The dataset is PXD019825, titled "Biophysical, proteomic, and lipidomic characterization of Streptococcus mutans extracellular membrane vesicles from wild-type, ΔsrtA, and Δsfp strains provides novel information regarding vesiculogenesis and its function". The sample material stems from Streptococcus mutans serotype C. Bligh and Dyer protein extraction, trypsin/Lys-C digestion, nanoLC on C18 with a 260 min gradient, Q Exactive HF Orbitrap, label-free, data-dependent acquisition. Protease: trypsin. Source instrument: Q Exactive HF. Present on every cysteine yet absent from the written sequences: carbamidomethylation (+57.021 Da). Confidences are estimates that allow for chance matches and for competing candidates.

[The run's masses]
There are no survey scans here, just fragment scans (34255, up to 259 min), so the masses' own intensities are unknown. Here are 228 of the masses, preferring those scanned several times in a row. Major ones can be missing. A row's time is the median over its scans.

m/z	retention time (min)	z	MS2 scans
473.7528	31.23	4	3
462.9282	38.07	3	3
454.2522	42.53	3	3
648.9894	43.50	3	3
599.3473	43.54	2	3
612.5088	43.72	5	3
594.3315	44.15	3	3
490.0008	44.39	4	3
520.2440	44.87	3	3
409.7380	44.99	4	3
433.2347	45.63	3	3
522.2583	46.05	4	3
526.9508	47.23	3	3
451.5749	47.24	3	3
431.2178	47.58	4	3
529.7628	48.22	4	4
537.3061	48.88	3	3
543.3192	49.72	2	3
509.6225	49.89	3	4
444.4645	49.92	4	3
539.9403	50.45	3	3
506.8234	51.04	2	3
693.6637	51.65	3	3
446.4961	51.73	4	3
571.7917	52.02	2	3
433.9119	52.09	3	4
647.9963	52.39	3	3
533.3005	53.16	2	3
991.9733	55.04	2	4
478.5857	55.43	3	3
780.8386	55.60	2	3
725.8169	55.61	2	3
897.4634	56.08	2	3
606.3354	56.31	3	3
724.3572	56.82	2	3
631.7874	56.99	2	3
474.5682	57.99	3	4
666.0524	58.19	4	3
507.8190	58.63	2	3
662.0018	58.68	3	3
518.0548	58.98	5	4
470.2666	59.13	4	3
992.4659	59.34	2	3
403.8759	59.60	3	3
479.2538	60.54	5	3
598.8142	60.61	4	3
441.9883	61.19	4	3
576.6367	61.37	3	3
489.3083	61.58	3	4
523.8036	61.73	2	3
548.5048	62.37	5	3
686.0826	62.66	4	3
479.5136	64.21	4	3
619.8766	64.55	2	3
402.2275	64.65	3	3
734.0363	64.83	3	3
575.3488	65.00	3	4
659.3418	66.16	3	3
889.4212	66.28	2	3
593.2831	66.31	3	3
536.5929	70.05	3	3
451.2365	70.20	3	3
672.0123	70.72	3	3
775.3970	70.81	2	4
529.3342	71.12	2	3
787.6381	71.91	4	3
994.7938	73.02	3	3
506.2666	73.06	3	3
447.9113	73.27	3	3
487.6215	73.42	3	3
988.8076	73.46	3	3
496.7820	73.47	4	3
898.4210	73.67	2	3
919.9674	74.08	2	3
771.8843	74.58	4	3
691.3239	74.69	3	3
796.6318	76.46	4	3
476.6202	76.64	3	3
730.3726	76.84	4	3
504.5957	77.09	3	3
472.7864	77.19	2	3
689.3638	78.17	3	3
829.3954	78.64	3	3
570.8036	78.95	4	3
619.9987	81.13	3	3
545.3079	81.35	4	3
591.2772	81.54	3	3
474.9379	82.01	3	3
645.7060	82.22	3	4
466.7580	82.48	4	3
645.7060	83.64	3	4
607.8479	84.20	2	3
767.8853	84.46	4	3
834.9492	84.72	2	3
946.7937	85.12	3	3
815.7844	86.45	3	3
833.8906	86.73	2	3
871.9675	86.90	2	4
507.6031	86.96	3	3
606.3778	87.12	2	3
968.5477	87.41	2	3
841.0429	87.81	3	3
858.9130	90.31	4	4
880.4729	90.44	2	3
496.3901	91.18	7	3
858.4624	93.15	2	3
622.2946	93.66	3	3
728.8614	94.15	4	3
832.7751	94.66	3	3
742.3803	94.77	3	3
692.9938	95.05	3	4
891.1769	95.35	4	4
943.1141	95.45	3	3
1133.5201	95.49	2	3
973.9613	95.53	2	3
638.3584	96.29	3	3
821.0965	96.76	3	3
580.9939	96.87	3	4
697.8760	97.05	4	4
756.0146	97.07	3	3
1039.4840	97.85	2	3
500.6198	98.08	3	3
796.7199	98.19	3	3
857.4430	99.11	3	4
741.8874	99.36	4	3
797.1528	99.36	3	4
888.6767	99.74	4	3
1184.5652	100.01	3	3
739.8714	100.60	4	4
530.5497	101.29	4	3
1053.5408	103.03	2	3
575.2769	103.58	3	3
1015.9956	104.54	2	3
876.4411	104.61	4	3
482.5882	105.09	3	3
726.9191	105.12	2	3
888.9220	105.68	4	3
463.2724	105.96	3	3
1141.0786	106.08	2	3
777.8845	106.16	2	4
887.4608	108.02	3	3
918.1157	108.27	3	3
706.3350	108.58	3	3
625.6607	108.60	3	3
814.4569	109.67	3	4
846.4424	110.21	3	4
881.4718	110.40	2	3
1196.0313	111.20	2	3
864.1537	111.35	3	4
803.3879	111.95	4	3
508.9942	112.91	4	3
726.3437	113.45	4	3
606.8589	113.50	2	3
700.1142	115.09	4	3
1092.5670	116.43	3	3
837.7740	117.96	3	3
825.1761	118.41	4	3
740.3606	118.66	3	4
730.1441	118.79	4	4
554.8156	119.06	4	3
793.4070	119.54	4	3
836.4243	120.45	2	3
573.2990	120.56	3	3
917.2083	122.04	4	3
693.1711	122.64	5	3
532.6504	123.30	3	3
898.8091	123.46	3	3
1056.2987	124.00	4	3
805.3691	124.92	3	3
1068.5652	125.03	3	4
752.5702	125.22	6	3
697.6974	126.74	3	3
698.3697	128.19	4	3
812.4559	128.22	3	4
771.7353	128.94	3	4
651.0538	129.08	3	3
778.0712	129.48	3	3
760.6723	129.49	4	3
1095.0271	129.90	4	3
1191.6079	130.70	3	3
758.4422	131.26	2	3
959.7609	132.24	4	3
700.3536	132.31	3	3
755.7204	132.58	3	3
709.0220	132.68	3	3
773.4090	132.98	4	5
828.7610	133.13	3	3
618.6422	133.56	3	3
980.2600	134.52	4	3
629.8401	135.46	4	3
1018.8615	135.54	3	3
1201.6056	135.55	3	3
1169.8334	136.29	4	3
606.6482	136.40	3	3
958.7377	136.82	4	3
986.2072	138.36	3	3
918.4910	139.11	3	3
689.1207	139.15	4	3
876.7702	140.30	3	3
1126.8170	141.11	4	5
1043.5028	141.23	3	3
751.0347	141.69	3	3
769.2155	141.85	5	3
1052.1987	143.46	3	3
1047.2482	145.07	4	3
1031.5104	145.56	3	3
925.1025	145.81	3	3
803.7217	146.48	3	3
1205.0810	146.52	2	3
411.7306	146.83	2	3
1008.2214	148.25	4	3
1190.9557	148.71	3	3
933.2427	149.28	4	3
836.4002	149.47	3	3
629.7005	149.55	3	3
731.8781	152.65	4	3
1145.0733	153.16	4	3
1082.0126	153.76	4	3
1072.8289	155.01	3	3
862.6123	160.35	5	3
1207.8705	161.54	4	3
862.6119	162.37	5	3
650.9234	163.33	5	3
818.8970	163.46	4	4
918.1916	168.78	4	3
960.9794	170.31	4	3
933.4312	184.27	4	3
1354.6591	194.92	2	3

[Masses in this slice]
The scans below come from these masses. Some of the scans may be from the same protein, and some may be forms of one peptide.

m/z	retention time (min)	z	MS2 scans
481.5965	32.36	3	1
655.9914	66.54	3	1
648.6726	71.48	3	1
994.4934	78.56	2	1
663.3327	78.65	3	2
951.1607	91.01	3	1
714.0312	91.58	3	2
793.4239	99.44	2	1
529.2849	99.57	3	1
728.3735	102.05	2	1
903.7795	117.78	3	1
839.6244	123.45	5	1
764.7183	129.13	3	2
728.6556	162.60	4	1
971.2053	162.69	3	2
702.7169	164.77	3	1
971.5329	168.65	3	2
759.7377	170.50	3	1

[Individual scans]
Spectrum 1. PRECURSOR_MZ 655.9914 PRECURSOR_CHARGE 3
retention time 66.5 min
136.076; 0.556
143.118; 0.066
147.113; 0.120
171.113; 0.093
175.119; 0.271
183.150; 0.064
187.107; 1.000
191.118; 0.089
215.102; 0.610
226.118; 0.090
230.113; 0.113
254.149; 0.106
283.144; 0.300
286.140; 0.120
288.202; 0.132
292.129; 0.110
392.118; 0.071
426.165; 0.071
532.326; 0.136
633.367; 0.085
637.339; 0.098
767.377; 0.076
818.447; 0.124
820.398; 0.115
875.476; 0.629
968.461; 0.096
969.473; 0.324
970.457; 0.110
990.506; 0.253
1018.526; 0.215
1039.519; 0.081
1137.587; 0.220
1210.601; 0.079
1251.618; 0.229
Peptide call: DVAFGPQNFGISKEEAEK, 90%
Protein: Energy-coupling factor transporter ATP-binding protein EcfA2 (ecfA2, Q8DRS0)
Ion assignments: 187.11: a2+, 215.10: b2+, 990.51: y9+, 1251.62: y11+, 1137.59: y10+, 286.14: b3+, 147.11: y1+, 820.40: y7+, 171.11: int VA, 226.12: int PQ, 767.38: y14++, 143.12: int VA-CO

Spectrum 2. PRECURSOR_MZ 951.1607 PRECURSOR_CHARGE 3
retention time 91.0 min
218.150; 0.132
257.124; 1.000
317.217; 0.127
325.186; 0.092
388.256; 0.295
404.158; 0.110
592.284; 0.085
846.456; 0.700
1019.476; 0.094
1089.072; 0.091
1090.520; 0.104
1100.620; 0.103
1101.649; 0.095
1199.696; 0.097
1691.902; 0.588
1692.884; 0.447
Peptide call: GQAIM(ox)SASELGVPGSHNVENALATIAVAK, 90%
Protein: UDP-N-acetylmuramoylalanine--D-glutamate ligase (murD, Q8DVE3)
Ion assignments: 257.12: b3+, 846.46: y17++, 1691.90: y17+, 388.26: y4+, 218.15: y2+, 317.22: y3+, 1100.62: y11+, 1199.70: y12+, 1089.07: y22++, 592.28: int PGSHNV

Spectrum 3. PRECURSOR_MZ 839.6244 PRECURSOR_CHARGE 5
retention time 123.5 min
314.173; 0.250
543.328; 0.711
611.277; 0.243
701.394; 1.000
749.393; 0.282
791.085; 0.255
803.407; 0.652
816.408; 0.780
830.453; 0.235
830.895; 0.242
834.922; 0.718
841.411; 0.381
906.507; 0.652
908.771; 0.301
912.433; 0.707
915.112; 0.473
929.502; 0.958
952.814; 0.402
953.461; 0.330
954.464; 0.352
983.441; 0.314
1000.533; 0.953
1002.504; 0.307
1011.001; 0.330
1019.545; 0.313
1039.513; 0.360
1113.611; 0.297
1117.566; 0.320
Peptide call: unassigned

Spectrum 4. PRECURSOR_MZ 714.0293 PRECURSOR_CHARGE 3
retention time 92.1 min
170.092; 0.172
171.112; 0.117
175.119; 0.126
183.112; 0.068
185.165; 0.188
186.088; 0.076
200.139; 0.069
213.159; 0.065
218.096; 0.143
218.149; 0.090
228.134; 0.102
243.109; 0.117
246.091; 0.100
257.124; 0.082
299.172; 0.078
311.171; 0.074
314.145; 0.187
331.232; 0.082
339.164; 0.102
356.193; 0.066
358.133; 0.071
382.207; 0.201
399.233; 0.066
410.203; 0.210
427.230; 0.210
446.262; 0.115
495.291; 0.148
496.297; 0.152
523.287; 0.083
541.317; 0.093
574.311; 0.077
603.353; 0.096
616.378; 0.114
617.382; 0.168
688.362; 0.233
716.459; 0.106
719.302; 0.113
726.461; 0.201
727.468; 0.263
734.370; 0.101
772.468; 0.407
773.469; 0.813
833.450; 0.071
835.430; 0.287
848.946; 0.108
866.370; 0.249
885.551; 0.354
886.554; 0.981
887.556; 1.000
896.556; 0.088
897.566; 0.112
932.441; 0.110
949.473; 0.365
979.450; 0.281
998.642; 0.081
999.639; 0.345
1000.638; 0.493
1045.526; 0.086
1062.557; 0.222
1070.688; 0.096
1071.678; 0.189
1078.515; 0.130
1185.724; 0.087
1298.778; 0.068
Peptide call: NMTKEDFLVLNFNQDLAK, 99%
Protein: UDP-N-acetylmuramoylalanine--D-glutamate ligase (murD, Q8DVE3)
Ion assignments: 949.47: y8+, 835.43: y7+, 979.45: b8+, 866.37: b7+, 688.36: y6+, 1062.56: y9+, 218.10: a2+, 1078.52: b9+, 446.26: y4+, 719.30: b6+, 932.44: y8-NH3+, 246.09: b2+, 218.15: y2+, 1045.53: y9-NH3+, 331.23: y3+, 358.13: int NQD, 200.14: y2-H2O+
Probable second peptide in the scan: LGANAILGVSIAVAR (2+), giving 171.11: b2+, 175.12: y1+, 356.19: b4+, 427.23: b5+, 616.38: y6+, 772.47: y8+, 885.55: y9+

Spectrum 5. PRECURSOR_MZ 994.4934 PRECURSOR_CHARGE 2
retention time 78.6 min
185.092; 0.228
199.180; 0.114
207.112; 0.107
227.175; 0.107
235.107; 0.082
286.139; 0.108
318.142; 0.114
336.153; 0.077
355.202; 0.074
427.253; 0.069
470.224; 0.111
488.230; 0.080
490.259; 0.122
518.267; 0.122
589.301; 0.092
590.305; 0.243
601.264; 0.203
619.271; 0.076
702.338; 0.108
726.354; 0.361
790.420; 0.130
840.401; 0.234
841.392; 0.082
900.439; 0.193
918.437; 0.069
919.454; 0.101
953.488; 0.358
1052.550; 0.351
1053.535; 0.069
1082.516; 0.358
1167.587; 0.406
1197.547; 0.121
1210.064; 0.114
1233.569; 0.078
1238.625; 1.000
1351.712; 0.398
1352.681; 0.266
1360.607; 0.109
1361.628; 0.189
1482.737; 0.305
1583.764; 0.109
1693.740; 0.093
Peptide call: TTTTTMIADVLNHAGQSAR, 99%
Protein: UDP-N-acetylmuramoylalanine--D-glutamate ligase (murD, Q8DVE3)
Ion assignments: 1238.63: y12+, 1167.59: y11+, 1351.71: y13+, 726.35: y7+, 953.49: y9+, 1052.55: y10+, 1482.74: y14+, 840.40: y8+, 185.09: b2-H2O+, 518.27: y5+, 1583.76: y15+, 286.14: b3-H2O+, 589.30: y6+, 488.23: b5-H2O+, 619.27: b6-H2O+, 918.44: b9-H2O+

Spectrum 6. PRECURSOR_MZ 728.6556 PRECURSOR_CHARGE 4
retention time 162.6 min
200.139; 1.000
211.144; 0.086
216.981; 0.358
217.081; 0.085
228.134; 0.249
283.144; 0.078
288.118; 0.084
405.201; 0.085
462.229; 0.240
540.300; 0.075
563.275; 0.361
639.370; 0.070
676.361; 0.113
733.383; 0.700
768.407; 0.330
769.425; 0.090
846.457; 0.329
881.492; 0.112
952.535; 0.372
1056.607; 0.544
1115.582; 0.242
Peptide call: NIPVITEVELAYLISEAPIIGITGSNGK, 90%
Protein: UDP-N-acetylmuramoylalanine--D-glutamate ligase (murD, Q8DVE3)
Ion assignments: 200.14: a2+, 733.38: y8+, 1056.61: y11+, 563.28: y6+, 846.46: y9+, 228.13: b2+, 462.23: y5+, 676.36: y7+, 211.14: int IP, 217.08: int SE, 288.12: int SEA, 540.30: int PVITE, 639.37: int PVITEV

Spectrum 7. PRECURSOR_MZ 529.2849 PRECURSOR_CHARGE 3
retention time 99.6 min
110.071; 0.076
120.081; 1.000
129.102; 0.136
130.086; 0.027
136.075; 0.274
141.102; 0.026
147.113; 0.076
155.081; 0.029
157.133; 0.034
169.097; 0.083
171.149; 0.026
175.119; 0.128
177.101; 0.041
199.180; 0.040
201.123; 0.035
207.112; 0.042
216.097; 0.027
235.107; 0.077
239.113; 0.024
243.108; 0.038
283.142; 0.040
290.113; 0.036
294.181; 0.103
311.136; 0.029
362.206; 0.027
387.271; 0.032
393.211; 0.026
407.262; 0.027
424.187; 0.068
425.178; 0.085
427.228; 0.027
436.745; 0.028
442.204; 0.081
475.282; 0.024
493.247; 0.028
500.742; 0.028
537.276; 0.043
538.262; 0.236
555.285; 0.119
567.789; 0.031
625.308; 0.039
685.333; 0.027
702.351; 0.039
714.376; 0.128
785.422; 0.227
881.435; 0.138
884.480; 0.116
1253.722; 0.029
Peptide call: QAGANIFVAGSYLFK, 99%
Protein: Ribulose-phosphate 3-epimerase (rpe, A0AAX1K1K1)
Ion assignments: 120.08: imm F, 136.08: imm Y, 538.26: b6-NH3+, 785.42: y7+, 129.10: y1-H2O+, 714.38: y6+, 555.29: b6+, 884.48: y8+, 294.18: y2+, 425.18: b5-NH3+, 442.20: b5+, 147.11: y1+, 424.19: b5-H2O+, 537.28: b6-H2O+, 702.35: b7+, 243.11: int GAN, 311.14: b4-NH3+, 407.26: y3+, 216.10: int AGS, 130.09: y1-NH3+, 685.33: b7-NH3+, 393.21: y7++, 239.11: b3-H2O+

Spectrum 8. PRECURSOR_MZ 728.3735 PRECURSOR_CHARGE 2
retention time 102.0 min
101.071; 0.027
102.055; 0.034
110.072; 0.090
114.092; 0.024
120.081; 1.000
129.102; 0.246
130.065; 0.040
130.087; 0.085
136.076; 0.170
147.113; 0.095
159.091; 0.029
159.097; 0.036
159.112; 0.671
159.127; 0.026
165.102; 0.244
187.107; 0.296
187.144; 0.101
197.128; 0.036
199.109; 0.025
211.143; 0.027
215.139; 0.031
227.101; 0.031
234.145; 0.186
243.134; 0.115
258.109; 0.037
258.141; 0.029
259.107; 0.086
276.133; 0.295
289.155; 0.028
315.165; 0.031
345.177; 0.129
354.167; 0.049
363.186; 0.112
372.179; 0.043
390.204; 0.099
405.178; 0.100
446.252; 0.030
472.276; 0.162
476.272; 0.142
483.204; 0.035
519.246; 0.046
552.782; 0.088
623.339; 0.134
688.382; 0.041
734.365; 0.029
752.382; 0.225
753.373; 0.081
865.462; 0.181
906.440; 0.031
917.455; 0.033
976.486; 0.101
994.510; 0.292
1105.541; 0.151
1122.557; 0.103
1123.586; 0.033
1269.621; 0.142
Peptide call: SVFQEIEFLESK, 99%
Protein: Energy-coupling factor transporter ATP-binding protein EcfA2 (ecfA2, Q8DRS0)
Ion assignments: 120.08: imm F, 159.11: a2+, 187.11: b2+, 276.13: int FQ, 994.51: y8+, 129.10: y1-H2O+, 752.38: y6+, 234.15: y2+, 865.46: y7+, 1105.54: y9-NH3+, 1269.62: y10+, 476.27: y4+, 623.34: y5+, 345.18: y3-H2O+, 243.13: int EI, 363.19: y3+, 1122.56: y9+, 976.49: y8-H2O+, 405.18: int FQE, 390.20: int IEF, 147.11: y1+, 552.78: y9-H2O++, 130.09: y1-NH3+, 519.25: int EIEF, 258.11: int QE, 102.06: imm E, 215.14: int EI-CO, 734.37: y6-H2O+, 101.07: imm Q

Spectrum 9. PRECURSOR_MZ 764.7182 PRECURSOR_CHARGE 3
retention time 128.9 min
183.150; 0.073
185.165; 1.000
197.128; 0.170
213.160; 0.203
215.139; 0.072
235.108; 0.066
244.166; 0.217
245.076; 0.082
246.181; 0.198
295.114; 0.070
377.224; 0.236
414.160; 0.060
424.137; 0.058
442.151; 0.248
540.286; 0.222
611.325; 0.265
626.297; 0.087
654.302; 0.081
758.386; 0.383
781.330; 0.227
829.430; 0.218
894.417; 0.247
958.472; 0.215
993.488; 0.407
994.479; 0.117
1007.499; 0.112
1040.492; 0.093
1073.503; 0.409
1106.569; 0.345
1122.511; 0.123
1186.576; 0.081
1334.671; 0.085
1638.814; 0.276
Peptide call: VICGSHPLELLDEAFAYMVK, 99%
Protein: UDP-N-acetylmuramoylalanine--D-glutamate ligase (murD, Q8DVE3)
Ion assignments: 185.17: a2+, 1073.50: y9+, 993.49: b9+, 758.39: y6+, 1106.57: b10+, 611.33: y5+, 442.15: int CGSH, 377.22: y3+, 540.29: y4+, 829.43: y7+, 958.47: y8+, 213.16: b2+, 246.18: y2+, 1040.49: y18++, 1334.67: b12+, 245.08: int DE, 654.30: b6+, 1186.58: y10+, 295.11: int YM, 235.11: int AY

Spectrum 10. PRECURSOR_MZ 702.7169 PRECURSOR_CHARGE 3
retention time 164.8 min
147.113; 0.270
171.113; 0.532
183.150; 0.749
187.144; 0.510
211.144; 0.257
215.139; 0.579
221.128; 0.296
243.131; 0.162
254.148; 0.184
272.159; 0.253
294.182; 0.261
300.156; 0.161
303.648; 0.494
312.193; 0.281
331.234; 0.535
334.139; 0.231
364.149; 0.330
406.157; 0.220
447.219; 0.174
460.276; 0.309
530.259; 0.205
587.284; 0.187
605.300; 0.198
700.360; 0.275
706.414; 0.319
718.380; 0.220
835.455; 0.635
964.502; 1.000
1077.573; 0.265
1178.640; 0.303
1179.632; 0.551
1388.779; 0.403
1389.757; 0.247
Peptide call: GITFDALPITLEEFVEAIK, 99%
Protein: Energy-coupling factor transporter ATP-binding protein EcfA2 (ecfA2, Q8DRS0)
Ion assignments: 964.50: y8+, 183.15: int LP-CO, 835.46: y7+, 215.14: int IT, 331.23: y3+, 171.11: b2+, 187.14: int IT-CO, 1388.78: y12+, 364.15: int TFD, 706.41: y6+, 460.28: y4+, 1178.64: y10+, 312.19: int PIT, 700.36: b7-H2O+, 147.11: y1+, 1077.57: y9+, 294.18: int PIT-H2O, 211.14: int LP, 272.16: b3+, 334.14: int FDA, 718.38: b7+, 605.30: b6+, 587.28: b6-H2O+, 254.15: b3-H2O+, 300.16: int DAL

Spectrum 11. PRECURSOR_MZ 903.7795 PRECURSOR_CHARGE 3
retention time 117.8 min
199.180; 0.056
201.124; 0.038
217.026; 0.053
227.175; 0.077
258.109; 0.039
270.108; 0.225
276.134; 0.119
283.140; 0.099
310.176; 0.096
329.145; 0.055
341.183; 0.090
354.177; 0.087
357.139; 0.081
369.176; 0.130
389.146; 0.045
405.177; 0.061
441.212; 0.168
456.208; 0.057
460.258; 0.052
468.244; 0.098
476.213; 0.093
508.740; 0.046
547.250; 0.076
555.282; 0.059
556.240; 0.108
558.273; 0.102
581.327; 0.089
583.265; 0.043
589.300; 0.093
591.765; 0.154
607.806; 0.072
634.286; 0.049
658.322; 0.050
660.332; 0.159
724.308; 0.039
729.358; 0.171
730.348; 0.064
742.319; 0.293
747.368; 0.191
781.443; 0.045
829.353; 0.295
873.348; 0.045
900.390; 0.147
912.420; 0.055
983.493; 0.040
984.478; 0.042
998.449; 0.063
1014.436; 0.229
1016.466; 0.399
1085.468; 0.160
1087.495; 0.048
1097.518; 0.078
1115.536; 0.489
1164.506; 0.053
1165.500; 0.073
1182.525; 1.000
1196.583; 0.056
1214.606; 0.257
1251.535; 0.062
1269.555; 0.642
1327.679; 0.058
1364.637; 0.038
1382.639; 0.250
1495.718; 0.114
Peptide call: IAFQEASPGDVVLLSPANASWDMYK, 99%
Protein: UDP-N-acetylmuramoylalanine--D-glutamate ligase (murD, Q8DVE3)
Ion assignments: 1182.53: y10+, 1269.56: y11+, 1115.54: b11+, 1016.47: b10+, 829.35: y6+, 742.32: y5+, 1214.61: b12+, 1382.64: y12+, 1014.44: y8+, 270.11: y4-NH3++, 747.37: b7+, 729.36: b7-H2O+, 441.21: y3+, 1085.47: y9+, 660.33: b6+, 591.77: y10++, 900.39: y7+, 369.18: int PGDV, 276.13: int FQ, 1495.72: y13+, 556.24: y4+, 283.14: int PAN, 468.24: int PGDVV, 310.18: y2+, 589.30: b5+, 476.21: int AFQE, 581.33: int PGDVVL, 354.18: int PANA, 357.14: int SPGD, 1097.52: b11-H2O+, 227.18: int LL, 1165.50: y10-NH3+, 730.35: b7-NH3+, 998.45: b10-H2O+, 1251.54: y11-H2O+, 405.18: int FQE, 1327.68: b13+, 199.18: int LL-CO, 1196.58: b12-H2O+, 329.15: int QEA, 1164.51: y10-H2O+, 460.26: b4+, 389.15: int SWD, 724.31: y5-H2O+, 258.11: int QE, 201.12: int LS, 1364.64: y12-H2O+

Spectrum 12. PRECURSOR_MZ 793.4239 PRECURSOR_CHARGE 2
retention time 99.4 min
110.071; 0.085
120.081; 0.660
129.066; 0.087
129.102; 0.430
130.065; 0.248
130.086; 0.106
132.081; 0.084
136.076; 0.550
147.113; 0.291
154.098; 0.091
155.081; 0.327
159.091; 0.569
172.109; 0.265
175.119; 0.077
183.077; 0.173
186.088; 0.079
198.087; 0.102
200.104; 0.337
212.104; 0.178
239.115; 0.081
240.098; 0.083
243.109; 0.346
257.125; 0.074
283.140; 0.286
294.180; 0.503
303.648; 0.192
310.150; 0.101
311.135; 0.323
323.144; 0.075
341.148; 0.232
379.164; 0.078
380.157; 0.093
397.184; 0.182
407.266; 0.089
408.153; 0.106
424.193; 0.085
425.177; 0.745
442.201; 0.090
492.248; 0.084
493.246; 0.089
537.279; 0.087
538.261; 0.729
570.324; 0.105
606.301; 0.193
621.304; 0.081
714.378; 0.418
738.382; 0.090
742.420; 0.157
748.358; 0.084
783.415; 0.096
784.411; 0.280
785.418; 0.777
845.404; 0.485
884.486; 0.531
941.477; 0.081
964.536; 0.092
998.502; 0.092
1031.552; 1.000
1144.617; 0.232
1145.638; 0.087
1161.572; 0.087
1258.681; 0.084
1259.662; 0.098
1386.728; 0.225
Same neutral mass as scan 7, in a different charge state and at about the same time. Shared peaks include scan 7's b5+, y1+, y2+, y3+, y6+, y7+ and y8+.
Peptide call: QAGANIFVAGSYLFK, 99%
Protein: Ribulose-phosphate 3-epimerase (rpe, A0AAX1K1K1)
Ion assignments: 1031.55: y9+, 785.42: y7+, 425.18: b5-NH3+, 538.26: b6-NH3+, 120.08: imm F, 136.08: imm Y, 884.49: y8+, 294.18: y2+, 129.10: y1-H2O+, 714.38: y6+, 243.11: int GAN, 200.10: b2+, 311.14: b4-NH3+, 147.11: y1+, 784.41: p-H2O++, 172.11: a2+, 1386.73: y13+, 183.08: b2-NH3+, 130.09: y1-NH3+, 570.32: y4+, 310.15: b4-H2O+, 783.42: b8-H2O+, 998.50: b11-H2O+, 442.20: b5+, 407.27: y3+, 537.28: b6-H2O+, 129.07: int AG, 1161.57: b12-H2O+, 424.19: b5-H2O+, 1258.68: y11+, 240.10: b3-NH3+, 239.12: b3-H2O+, 186.09: int AN, 257.13: b3+

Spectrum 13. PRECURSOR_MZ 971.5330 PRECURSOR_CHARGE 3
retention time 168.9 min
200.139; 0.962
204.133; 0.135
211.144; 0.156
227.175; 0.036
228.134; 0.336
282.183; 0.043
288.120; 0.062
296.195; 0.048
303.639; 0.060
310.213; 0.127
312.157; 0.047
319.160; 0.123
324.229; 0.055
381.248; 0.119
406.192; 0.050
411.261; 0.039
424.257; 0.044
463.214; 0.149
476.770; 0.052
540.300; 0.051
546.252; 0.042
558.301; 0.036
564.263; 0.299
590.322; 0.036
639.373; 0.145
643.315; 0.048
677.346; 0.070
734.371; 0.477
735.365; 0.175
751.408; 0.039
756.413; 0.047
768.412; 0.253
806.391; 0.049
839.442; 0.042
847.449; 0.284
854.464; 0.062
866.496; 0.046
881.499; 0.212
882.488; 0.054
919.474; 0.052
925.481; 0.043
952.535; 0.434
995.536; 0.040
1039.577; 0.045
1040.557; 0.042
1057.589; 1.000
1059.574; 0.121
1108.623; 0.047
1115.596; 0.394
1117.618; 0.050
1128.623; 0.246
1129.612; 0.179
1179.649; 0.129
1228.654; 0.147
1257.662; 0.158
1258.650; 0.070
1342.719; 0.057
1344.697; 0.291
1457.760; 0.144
Compared with scan 6, the neutral mass is about 0.98 Da heavier. Shared peaks include that scan's b2+. Shifted by that mass: scan 6's y5+ to 463.21, y6+ to 564.26, y7+ to 677.35, y8+ to 734.37, y9+ to 847.45.
Peptide call: NIPVITEVELAYLISEAPIIGITGSN(deam)GK, 99%
Protein: UDP-N-acetylmuramoylalanine--D-glutamate ligase (murD, Q8DVE3)
Ion assignments: 1057.59: y11+, 200.14: a2+, 734.37: y8+, 228.13: b2+, 564.26: y6+, 1344.70: y14+, 847.45: y9+, 1128.62: y12+, 1257.66: y13+, 211.14: int IP, 463.21: y5+, 639.37: int PVITEV, 204.13: y2+, 1179.65: b11+, 310.21: int IPV, 319.16: y3+, 381.25: int PIIG, 677.35: y7+, 288.12: int SEA, 1342.72: b12+, 324.23: int PII, 540.30: int PVITE, 406.19: y4+, 1108.62: b10+, 866.50: b8+, 1039.58: y11-H2O+, 424.26: b4+, 282.18: int API, 1040.56: y11-NH3+, 546.25: y6-H2O+, 995.54: b9+, 411.26: int PVIT, 227.18: int LI

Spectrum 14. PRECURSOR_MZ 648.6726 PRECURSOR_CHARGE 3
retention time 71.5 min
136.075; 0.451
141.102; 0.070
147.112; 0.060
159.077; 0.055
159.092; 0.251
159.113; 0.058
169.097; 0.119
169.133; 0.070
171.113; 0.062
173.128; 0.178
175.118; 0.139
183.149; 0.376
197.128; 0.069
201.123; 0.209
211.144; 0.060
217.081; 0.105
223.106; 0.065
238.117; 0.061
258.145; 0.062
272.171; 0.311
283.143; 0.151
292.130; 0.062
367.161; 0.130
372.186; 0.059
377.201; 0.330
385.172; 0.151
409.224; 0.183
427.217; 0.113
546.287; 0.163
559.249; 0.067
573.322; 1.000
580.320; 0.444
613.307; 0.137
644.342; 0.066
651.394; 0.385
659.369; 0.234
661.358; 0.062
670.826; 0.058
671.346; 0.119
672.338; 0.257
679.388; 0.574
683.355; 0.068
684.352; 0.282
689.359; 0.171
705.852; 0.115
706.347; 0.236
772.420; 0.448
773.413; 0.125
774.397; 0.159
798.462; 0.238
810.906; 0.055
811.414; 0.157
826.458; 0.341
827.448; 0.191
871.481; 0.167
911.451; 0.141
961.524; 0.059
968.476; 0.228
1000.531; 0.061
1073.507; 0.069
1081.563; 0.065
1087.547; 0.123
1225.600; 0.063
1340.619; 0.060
Peptide call: LSGNIGFPASEVAQPVTEK, 99%
Protein: UDP-N-acetylmuramoylalanine--D-glutamate ligase (murD, Q8DVE3)
Ion assignments: 573.32: y5+, 772.42: y7+, 377.20: y3+, 684.35: y6-NH3+, 672.34: b7-NH3+, 201.12: b2+, 173.13: a2+, 689.36: b7+, 871.48: y8+, 385.17: int PASE, 1087.55: y10+, 671.35: b7-H2O+, 427.22: int PVTE, 1073.51: b11+, 1225.60: b13-H2O+, 258.15: b3+, 1000.53: y9+, 147.11: y1+, 372.19: b4+

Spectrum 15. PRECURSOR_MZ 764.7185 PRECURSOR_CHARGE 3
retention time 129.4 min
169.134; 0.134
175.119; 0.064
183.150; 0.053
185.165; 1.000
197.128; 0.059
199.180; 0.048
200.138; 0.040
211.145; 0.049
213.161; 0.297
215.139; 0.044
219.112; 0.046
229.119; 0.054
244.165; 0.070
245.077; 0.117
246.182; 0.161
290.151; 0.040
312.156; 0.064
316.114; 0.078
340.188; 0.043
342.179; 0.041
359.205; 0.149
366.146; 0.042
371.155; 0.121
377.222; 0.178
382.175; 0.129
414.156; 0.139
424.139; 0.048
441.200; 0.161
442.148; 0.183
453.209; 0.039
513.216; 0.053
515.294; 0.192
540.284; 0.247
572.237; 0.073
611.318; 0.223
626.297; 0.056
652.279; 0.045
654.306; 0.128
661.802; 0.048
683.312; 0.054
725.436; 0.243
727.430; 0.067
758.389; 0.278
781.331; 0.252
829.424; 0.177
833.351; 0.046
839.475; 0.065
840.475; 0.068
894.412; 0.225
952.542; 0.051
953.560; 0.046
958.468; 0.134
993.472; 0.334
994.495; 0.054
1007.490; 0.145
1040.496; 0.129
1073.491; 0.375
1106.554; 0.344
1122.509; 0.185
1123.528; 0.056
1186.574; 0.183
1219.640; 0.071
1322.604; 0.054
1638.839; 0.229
Same precursor as scan 9. Shared peaks include scan 9's y4+, y5+, y6+, y7+, y8+, y9+, y10+ and y18++.
Peptide call: VICGSHPLELLDEAFAYMVK, 99%
Protein: UDP-N-acetylmuramoylalanine--D-glutamate ligase (murD, Q8DVE3)
Ion assignments: 185.17: a2+, 1073.49: y9+, 1106.55: b10+, 993.47: b9+, 213.16: b2+, 758.39: y6+, 540.28: y4+, 1638.84: y14+, 611.32: y5+, 442.15: int CGSH, 1186.57: y10+, 377.22: y3+, 829.42: y7+, 246.18: y2+, 958.47: y8+, 382.18: int FAY, 1040.50: y18++, 654.31: b6+, 245.08: int DE, 316.11: int DEA, 1219.64: b11+, 229.12: int LD, 183.15: int PL-CO, 513.22: int FAYM, 211.15: int PL, 219.11: int AF, 340.19: int PLE, 366.15: int AYM, 290.15: int AFA, 453.21: int AFAY

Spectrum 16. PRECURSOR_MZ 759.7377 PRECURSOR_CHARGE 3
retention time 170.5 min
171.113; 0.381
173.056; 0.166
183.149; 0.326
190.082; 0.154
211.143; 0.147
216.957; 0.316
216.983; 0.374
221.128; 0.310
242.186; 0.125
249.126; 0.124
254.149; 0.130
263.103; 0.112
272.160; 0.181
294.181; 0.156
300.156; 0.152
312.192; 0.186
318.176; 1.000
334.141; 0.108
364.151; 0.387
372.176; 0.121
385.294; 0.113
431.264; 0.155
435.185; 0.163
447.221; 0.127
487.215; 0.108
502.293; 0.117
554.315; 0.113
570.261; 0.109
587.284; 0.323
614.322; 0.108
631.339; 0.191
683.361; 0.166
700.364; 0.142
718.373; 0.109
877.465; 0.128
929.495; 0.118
Relative to scan 10, the neutral mass is about 171.06 Da heavier. Shared peaks include that scan's b2+, b3+ and b7+. Shifted by that mass: scan 10's y1+ to 318.18 (y3+ here), y3+ to 502.29 (y5+ here), y4+ to 631.34 (y6+ here), y6+ to 877.47 (y8+ here).
Peptide call: GITFDALPITLEEFVEAIKNG, 90%
Protein: Energy-coupling factor transporter ATP-binding protein EcfA2 (ecfA2, Q8DRS0)
Ion assignments: 318.18: y3+, 364.15: int TFD, 171.11: b2+, 183.15: int LP-CO, 587.28: b6-H2O+, 631.34: y6+, 312.19: int PIT, 272.16: b3+, 683.36: int PITLEE, 173.06: y2-NH3+, 435.19: int TFDA, 294.18: int PIT-H2O, 431.26: y4+, 190.08: y2+, 300.16: int DAL, 211.14: int LP, 700.36: b7-H2O+, 254.15: b3-H2O+, 877.47: y8+, 447.22: int FDAL, 242.19: int IK, 372.18: int LEE, 502.29: y5+, 554.32: int PITLE, 263.10: int FD, 718.37: b7+, 334.14: int FDA, 614.32: y6-NH3+

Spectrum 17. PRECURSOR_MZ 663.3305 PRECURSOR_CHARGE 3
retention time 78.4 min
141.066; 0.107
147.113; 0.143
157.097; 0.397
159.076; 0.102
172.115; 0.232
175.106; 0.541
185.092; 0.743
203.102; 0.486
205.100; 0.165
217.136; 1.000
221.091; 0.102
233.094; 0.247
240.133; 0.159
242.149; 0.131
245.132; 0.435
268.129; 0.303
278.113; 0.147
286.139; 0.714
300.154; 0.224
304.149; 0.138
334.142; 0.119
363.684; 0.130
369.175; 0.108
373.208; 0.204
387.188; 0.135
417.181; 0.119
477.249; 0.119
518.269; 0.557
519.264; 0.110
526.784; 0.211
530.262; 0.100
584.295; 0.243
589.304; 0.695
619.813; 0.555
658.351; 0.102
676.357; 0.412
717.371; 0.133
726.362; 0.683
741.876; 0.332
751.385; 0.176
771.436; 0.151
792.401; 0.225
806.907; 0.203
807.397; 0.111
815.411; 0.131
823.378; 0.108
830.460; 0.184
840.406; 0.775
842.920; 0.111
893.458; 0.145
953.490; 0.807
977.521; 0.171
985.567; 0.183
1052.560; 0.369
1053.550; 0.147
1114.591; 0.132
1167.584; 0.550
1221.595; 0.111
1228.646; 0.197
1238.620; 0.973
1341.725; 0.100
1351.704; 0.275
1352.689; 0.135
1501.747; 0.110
Same neutral mass as scan 5, in a different charge state and at about the same time. Shared peaks include that scan's y6+, y7+, y8+, y9+, y10+, y11+, y12+ and y13+.
Peptide call: TTTTTMIADVLNHAGQSAR, 99%
Protein: UDP-N-acetylmuramoylalanine--D-glutamate ligase (murD, Q8DVE3)
Ion assignments: 217.14: int MI-CO, 1238.62: y12+, 953.49: y9+, 840.41: y8+, 185.09: b2-H2O+, 286.14: b3-H2O+, 589.30: y6+, 726.36: y7+, 518.27: y5+, 619.81: y12++, 1167.58: y11+, 175.11: a2+, 203.10: b2+, 245.13: int MI, 676.36: y13++, 1052.56: y10+, 741.88: y14++, 1351.70: y13+, 233.09: int TM, 584.30: y11++, 792.40: y15++, 300.15: int IAD, 526.78: y10++, 205.10: int TM-CO, 304.15: b3+, 387.19: b4-H2O+, 363.68: y7++, 477.25: y9++, 334.14: int TTM, 842.92: y16++, 1221.60: y12-NH3+, 823.38: y8-NH3+, 141.07: int SA-H2O, 159.08: int SA
Probable second peptide in the scan: YGGAFLEELQAK (2+), giving 147.11: y1+, 221.09: b2+, 278.11: b3+, 717.37: y6+, 830.46: y7+, 977.52: y8+

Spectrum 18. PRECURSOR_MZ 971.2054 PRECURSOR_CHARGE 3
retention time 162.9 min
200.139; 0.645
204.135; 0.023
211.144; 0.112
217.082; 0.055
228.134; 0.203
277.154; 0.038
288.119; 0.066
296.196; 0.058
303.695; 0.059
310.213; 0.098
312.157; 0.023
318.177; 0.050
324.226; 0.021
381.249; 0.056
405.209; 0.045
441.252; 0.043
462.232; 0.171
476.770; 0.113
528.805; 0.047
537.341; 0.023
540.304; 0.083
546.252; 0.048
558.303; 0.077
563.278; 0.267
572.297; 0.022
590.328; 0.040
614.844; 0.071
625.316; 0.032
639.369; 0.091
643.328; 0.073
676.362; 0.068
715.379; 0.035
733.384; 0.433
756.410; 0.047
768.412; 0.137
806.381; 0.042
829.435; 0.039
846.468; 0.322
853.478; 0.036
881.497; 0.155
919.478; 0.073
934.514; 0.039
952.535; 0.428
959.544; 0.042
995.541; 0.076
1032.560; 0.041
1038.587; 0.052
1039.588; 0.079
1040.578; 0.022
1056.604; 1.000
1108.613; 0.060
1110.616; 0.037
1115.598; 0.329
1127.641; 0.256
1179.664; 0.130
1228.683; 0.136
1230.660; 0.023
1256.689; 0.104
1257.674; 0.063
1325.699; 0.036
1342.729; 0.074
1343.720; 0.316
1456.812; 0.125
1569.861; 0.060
The same neutral mass as scan 6, in a different charge state and at about the same time. Shared peaks include that scan's b2+, y5+, y6+, y7+, y8+, y9+ and y11+.
Peptide call: NIPVITEVELAYLISEAPIIGITGSNGK, 99%
Protein: UDP-N-acetylmuramoylalanine--D-glutamate ligase (murD, Q8DVE3)
Ion assignments: 1056.60: y11+, 200.14: a2+, 733.38: y8+, 846.47: y9+, 1343.72: y14+, 563.28: y6+, 1127.64: y12+, 228.13: b2+, 462.23: y5+, 1179.66: b11+, 1456.81: y15+, 211.14: int IP, 1256.69: y13+, 310.21: int IPV, 639.37: int PVITEV, 540.30: int PVITE, 1039.59: y11-NH3+, 995.54: b9+, 1342.73: b12+, 676.36: y7+, 288.12: int SEA, 381.25: int PIIG, 217.08: int SE, 1038.59: y11-H2O+, 318.18: y3+, 546.25: y6-NH3+, 528.81: y11++, 405.21: y4+, 959.54: y10+, 829.44: y9-NH3+, 277.15: int YL, 1110.62: y12-NH3+, 1325.70: b12-NH3+, 715.38: y8-H2O+, 537.34: b5+, 204.14: y2+, 324.23: int PII

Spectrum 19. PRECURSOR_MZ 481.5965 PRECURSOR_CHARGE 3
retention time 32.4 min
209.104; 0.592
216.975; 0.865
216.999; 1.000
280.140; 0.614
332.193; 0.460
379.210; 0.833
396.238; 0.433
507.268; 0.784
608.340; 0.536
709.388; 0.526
Peptide call: HAAVQAGVTYLNAK, 99%
Protein: UDP-N-acetylmuramoylalanine--D-glutamate ligase (murD, Q8DVE3)
Ion assignments: 379.21: b4+, 507.27: b5+, 280.14: b3+, 209.10: b2+, 608.34: y5+, 709.39: y6+, 332.19: y3+

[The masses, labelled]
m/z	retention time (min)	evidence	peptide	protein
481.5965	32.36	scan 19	HAAVQAGVTYLNAK	murD
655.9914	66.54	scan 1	DVAFGPQNFGISKEEAEK	ecfA2
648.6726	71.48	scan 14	LSGNIGFPASEVAQPVTEK	murD
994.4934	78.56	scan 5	TTTTTMIADVLNHAGQSAR	murD
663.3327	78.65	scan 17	TTTTTMIADVLNHAGQSAR	murD
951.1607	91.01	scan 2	GQAIM(ox)SASELGVPGSHNVENALATIAVAK	murD
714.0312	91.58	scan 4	NMTKEDFLVLNFNQDLAK	murD
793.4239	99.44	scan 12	QAGANIFVAGSYLFK	rpe
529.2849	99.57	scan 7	QAGANIFVAGSYLFK	rpe
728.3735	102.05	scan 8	SVFQEIEFLESK	ecfA2
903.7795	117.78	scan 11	IAFQEASPGDVVLLSPANASWDMYK	murD
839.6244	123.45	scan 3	unlabelled	-
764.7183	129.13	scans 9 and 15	VICGSHPLELLDEAFAYMVK	murD
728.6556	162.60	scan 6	NIPVITEVELAYLISEAPIIGITGSNGK	murD
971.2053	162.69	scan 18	NIPVITEVELAYLISEAPIIGITGSNGK	murD
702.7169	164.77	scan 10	GITFDALPITLEEFVEAIK	ecfA2
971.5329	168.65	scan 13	NIPVITEVELAYLISEAPIIGITGSN(deam)GK	murD
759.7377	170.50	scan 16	GITFDALPITLEEFVEAIKNG	ecfA2

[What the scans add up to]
- Scans 1, 8, 10 and 16: 4 peptides of Energy-coupling factor transporter ATP-binding protein EcfA2 (ecfA2, Q8DRS0). These scans cover residues 106-123, 231-242 and 260-280 of its 280 residues.
- Scans 2, 4, 5, 6, 9, 11, 13, 14, 15, 17, 18 and 19: 8 peptides of UDP-N-acetylmuramoylalanine--D-glutamate ligase (murD, Q8DVE3). These scans cover residues 59-78, 96-161, 213-230, 263-291, 387-400 and 408-432 of its 451 residues.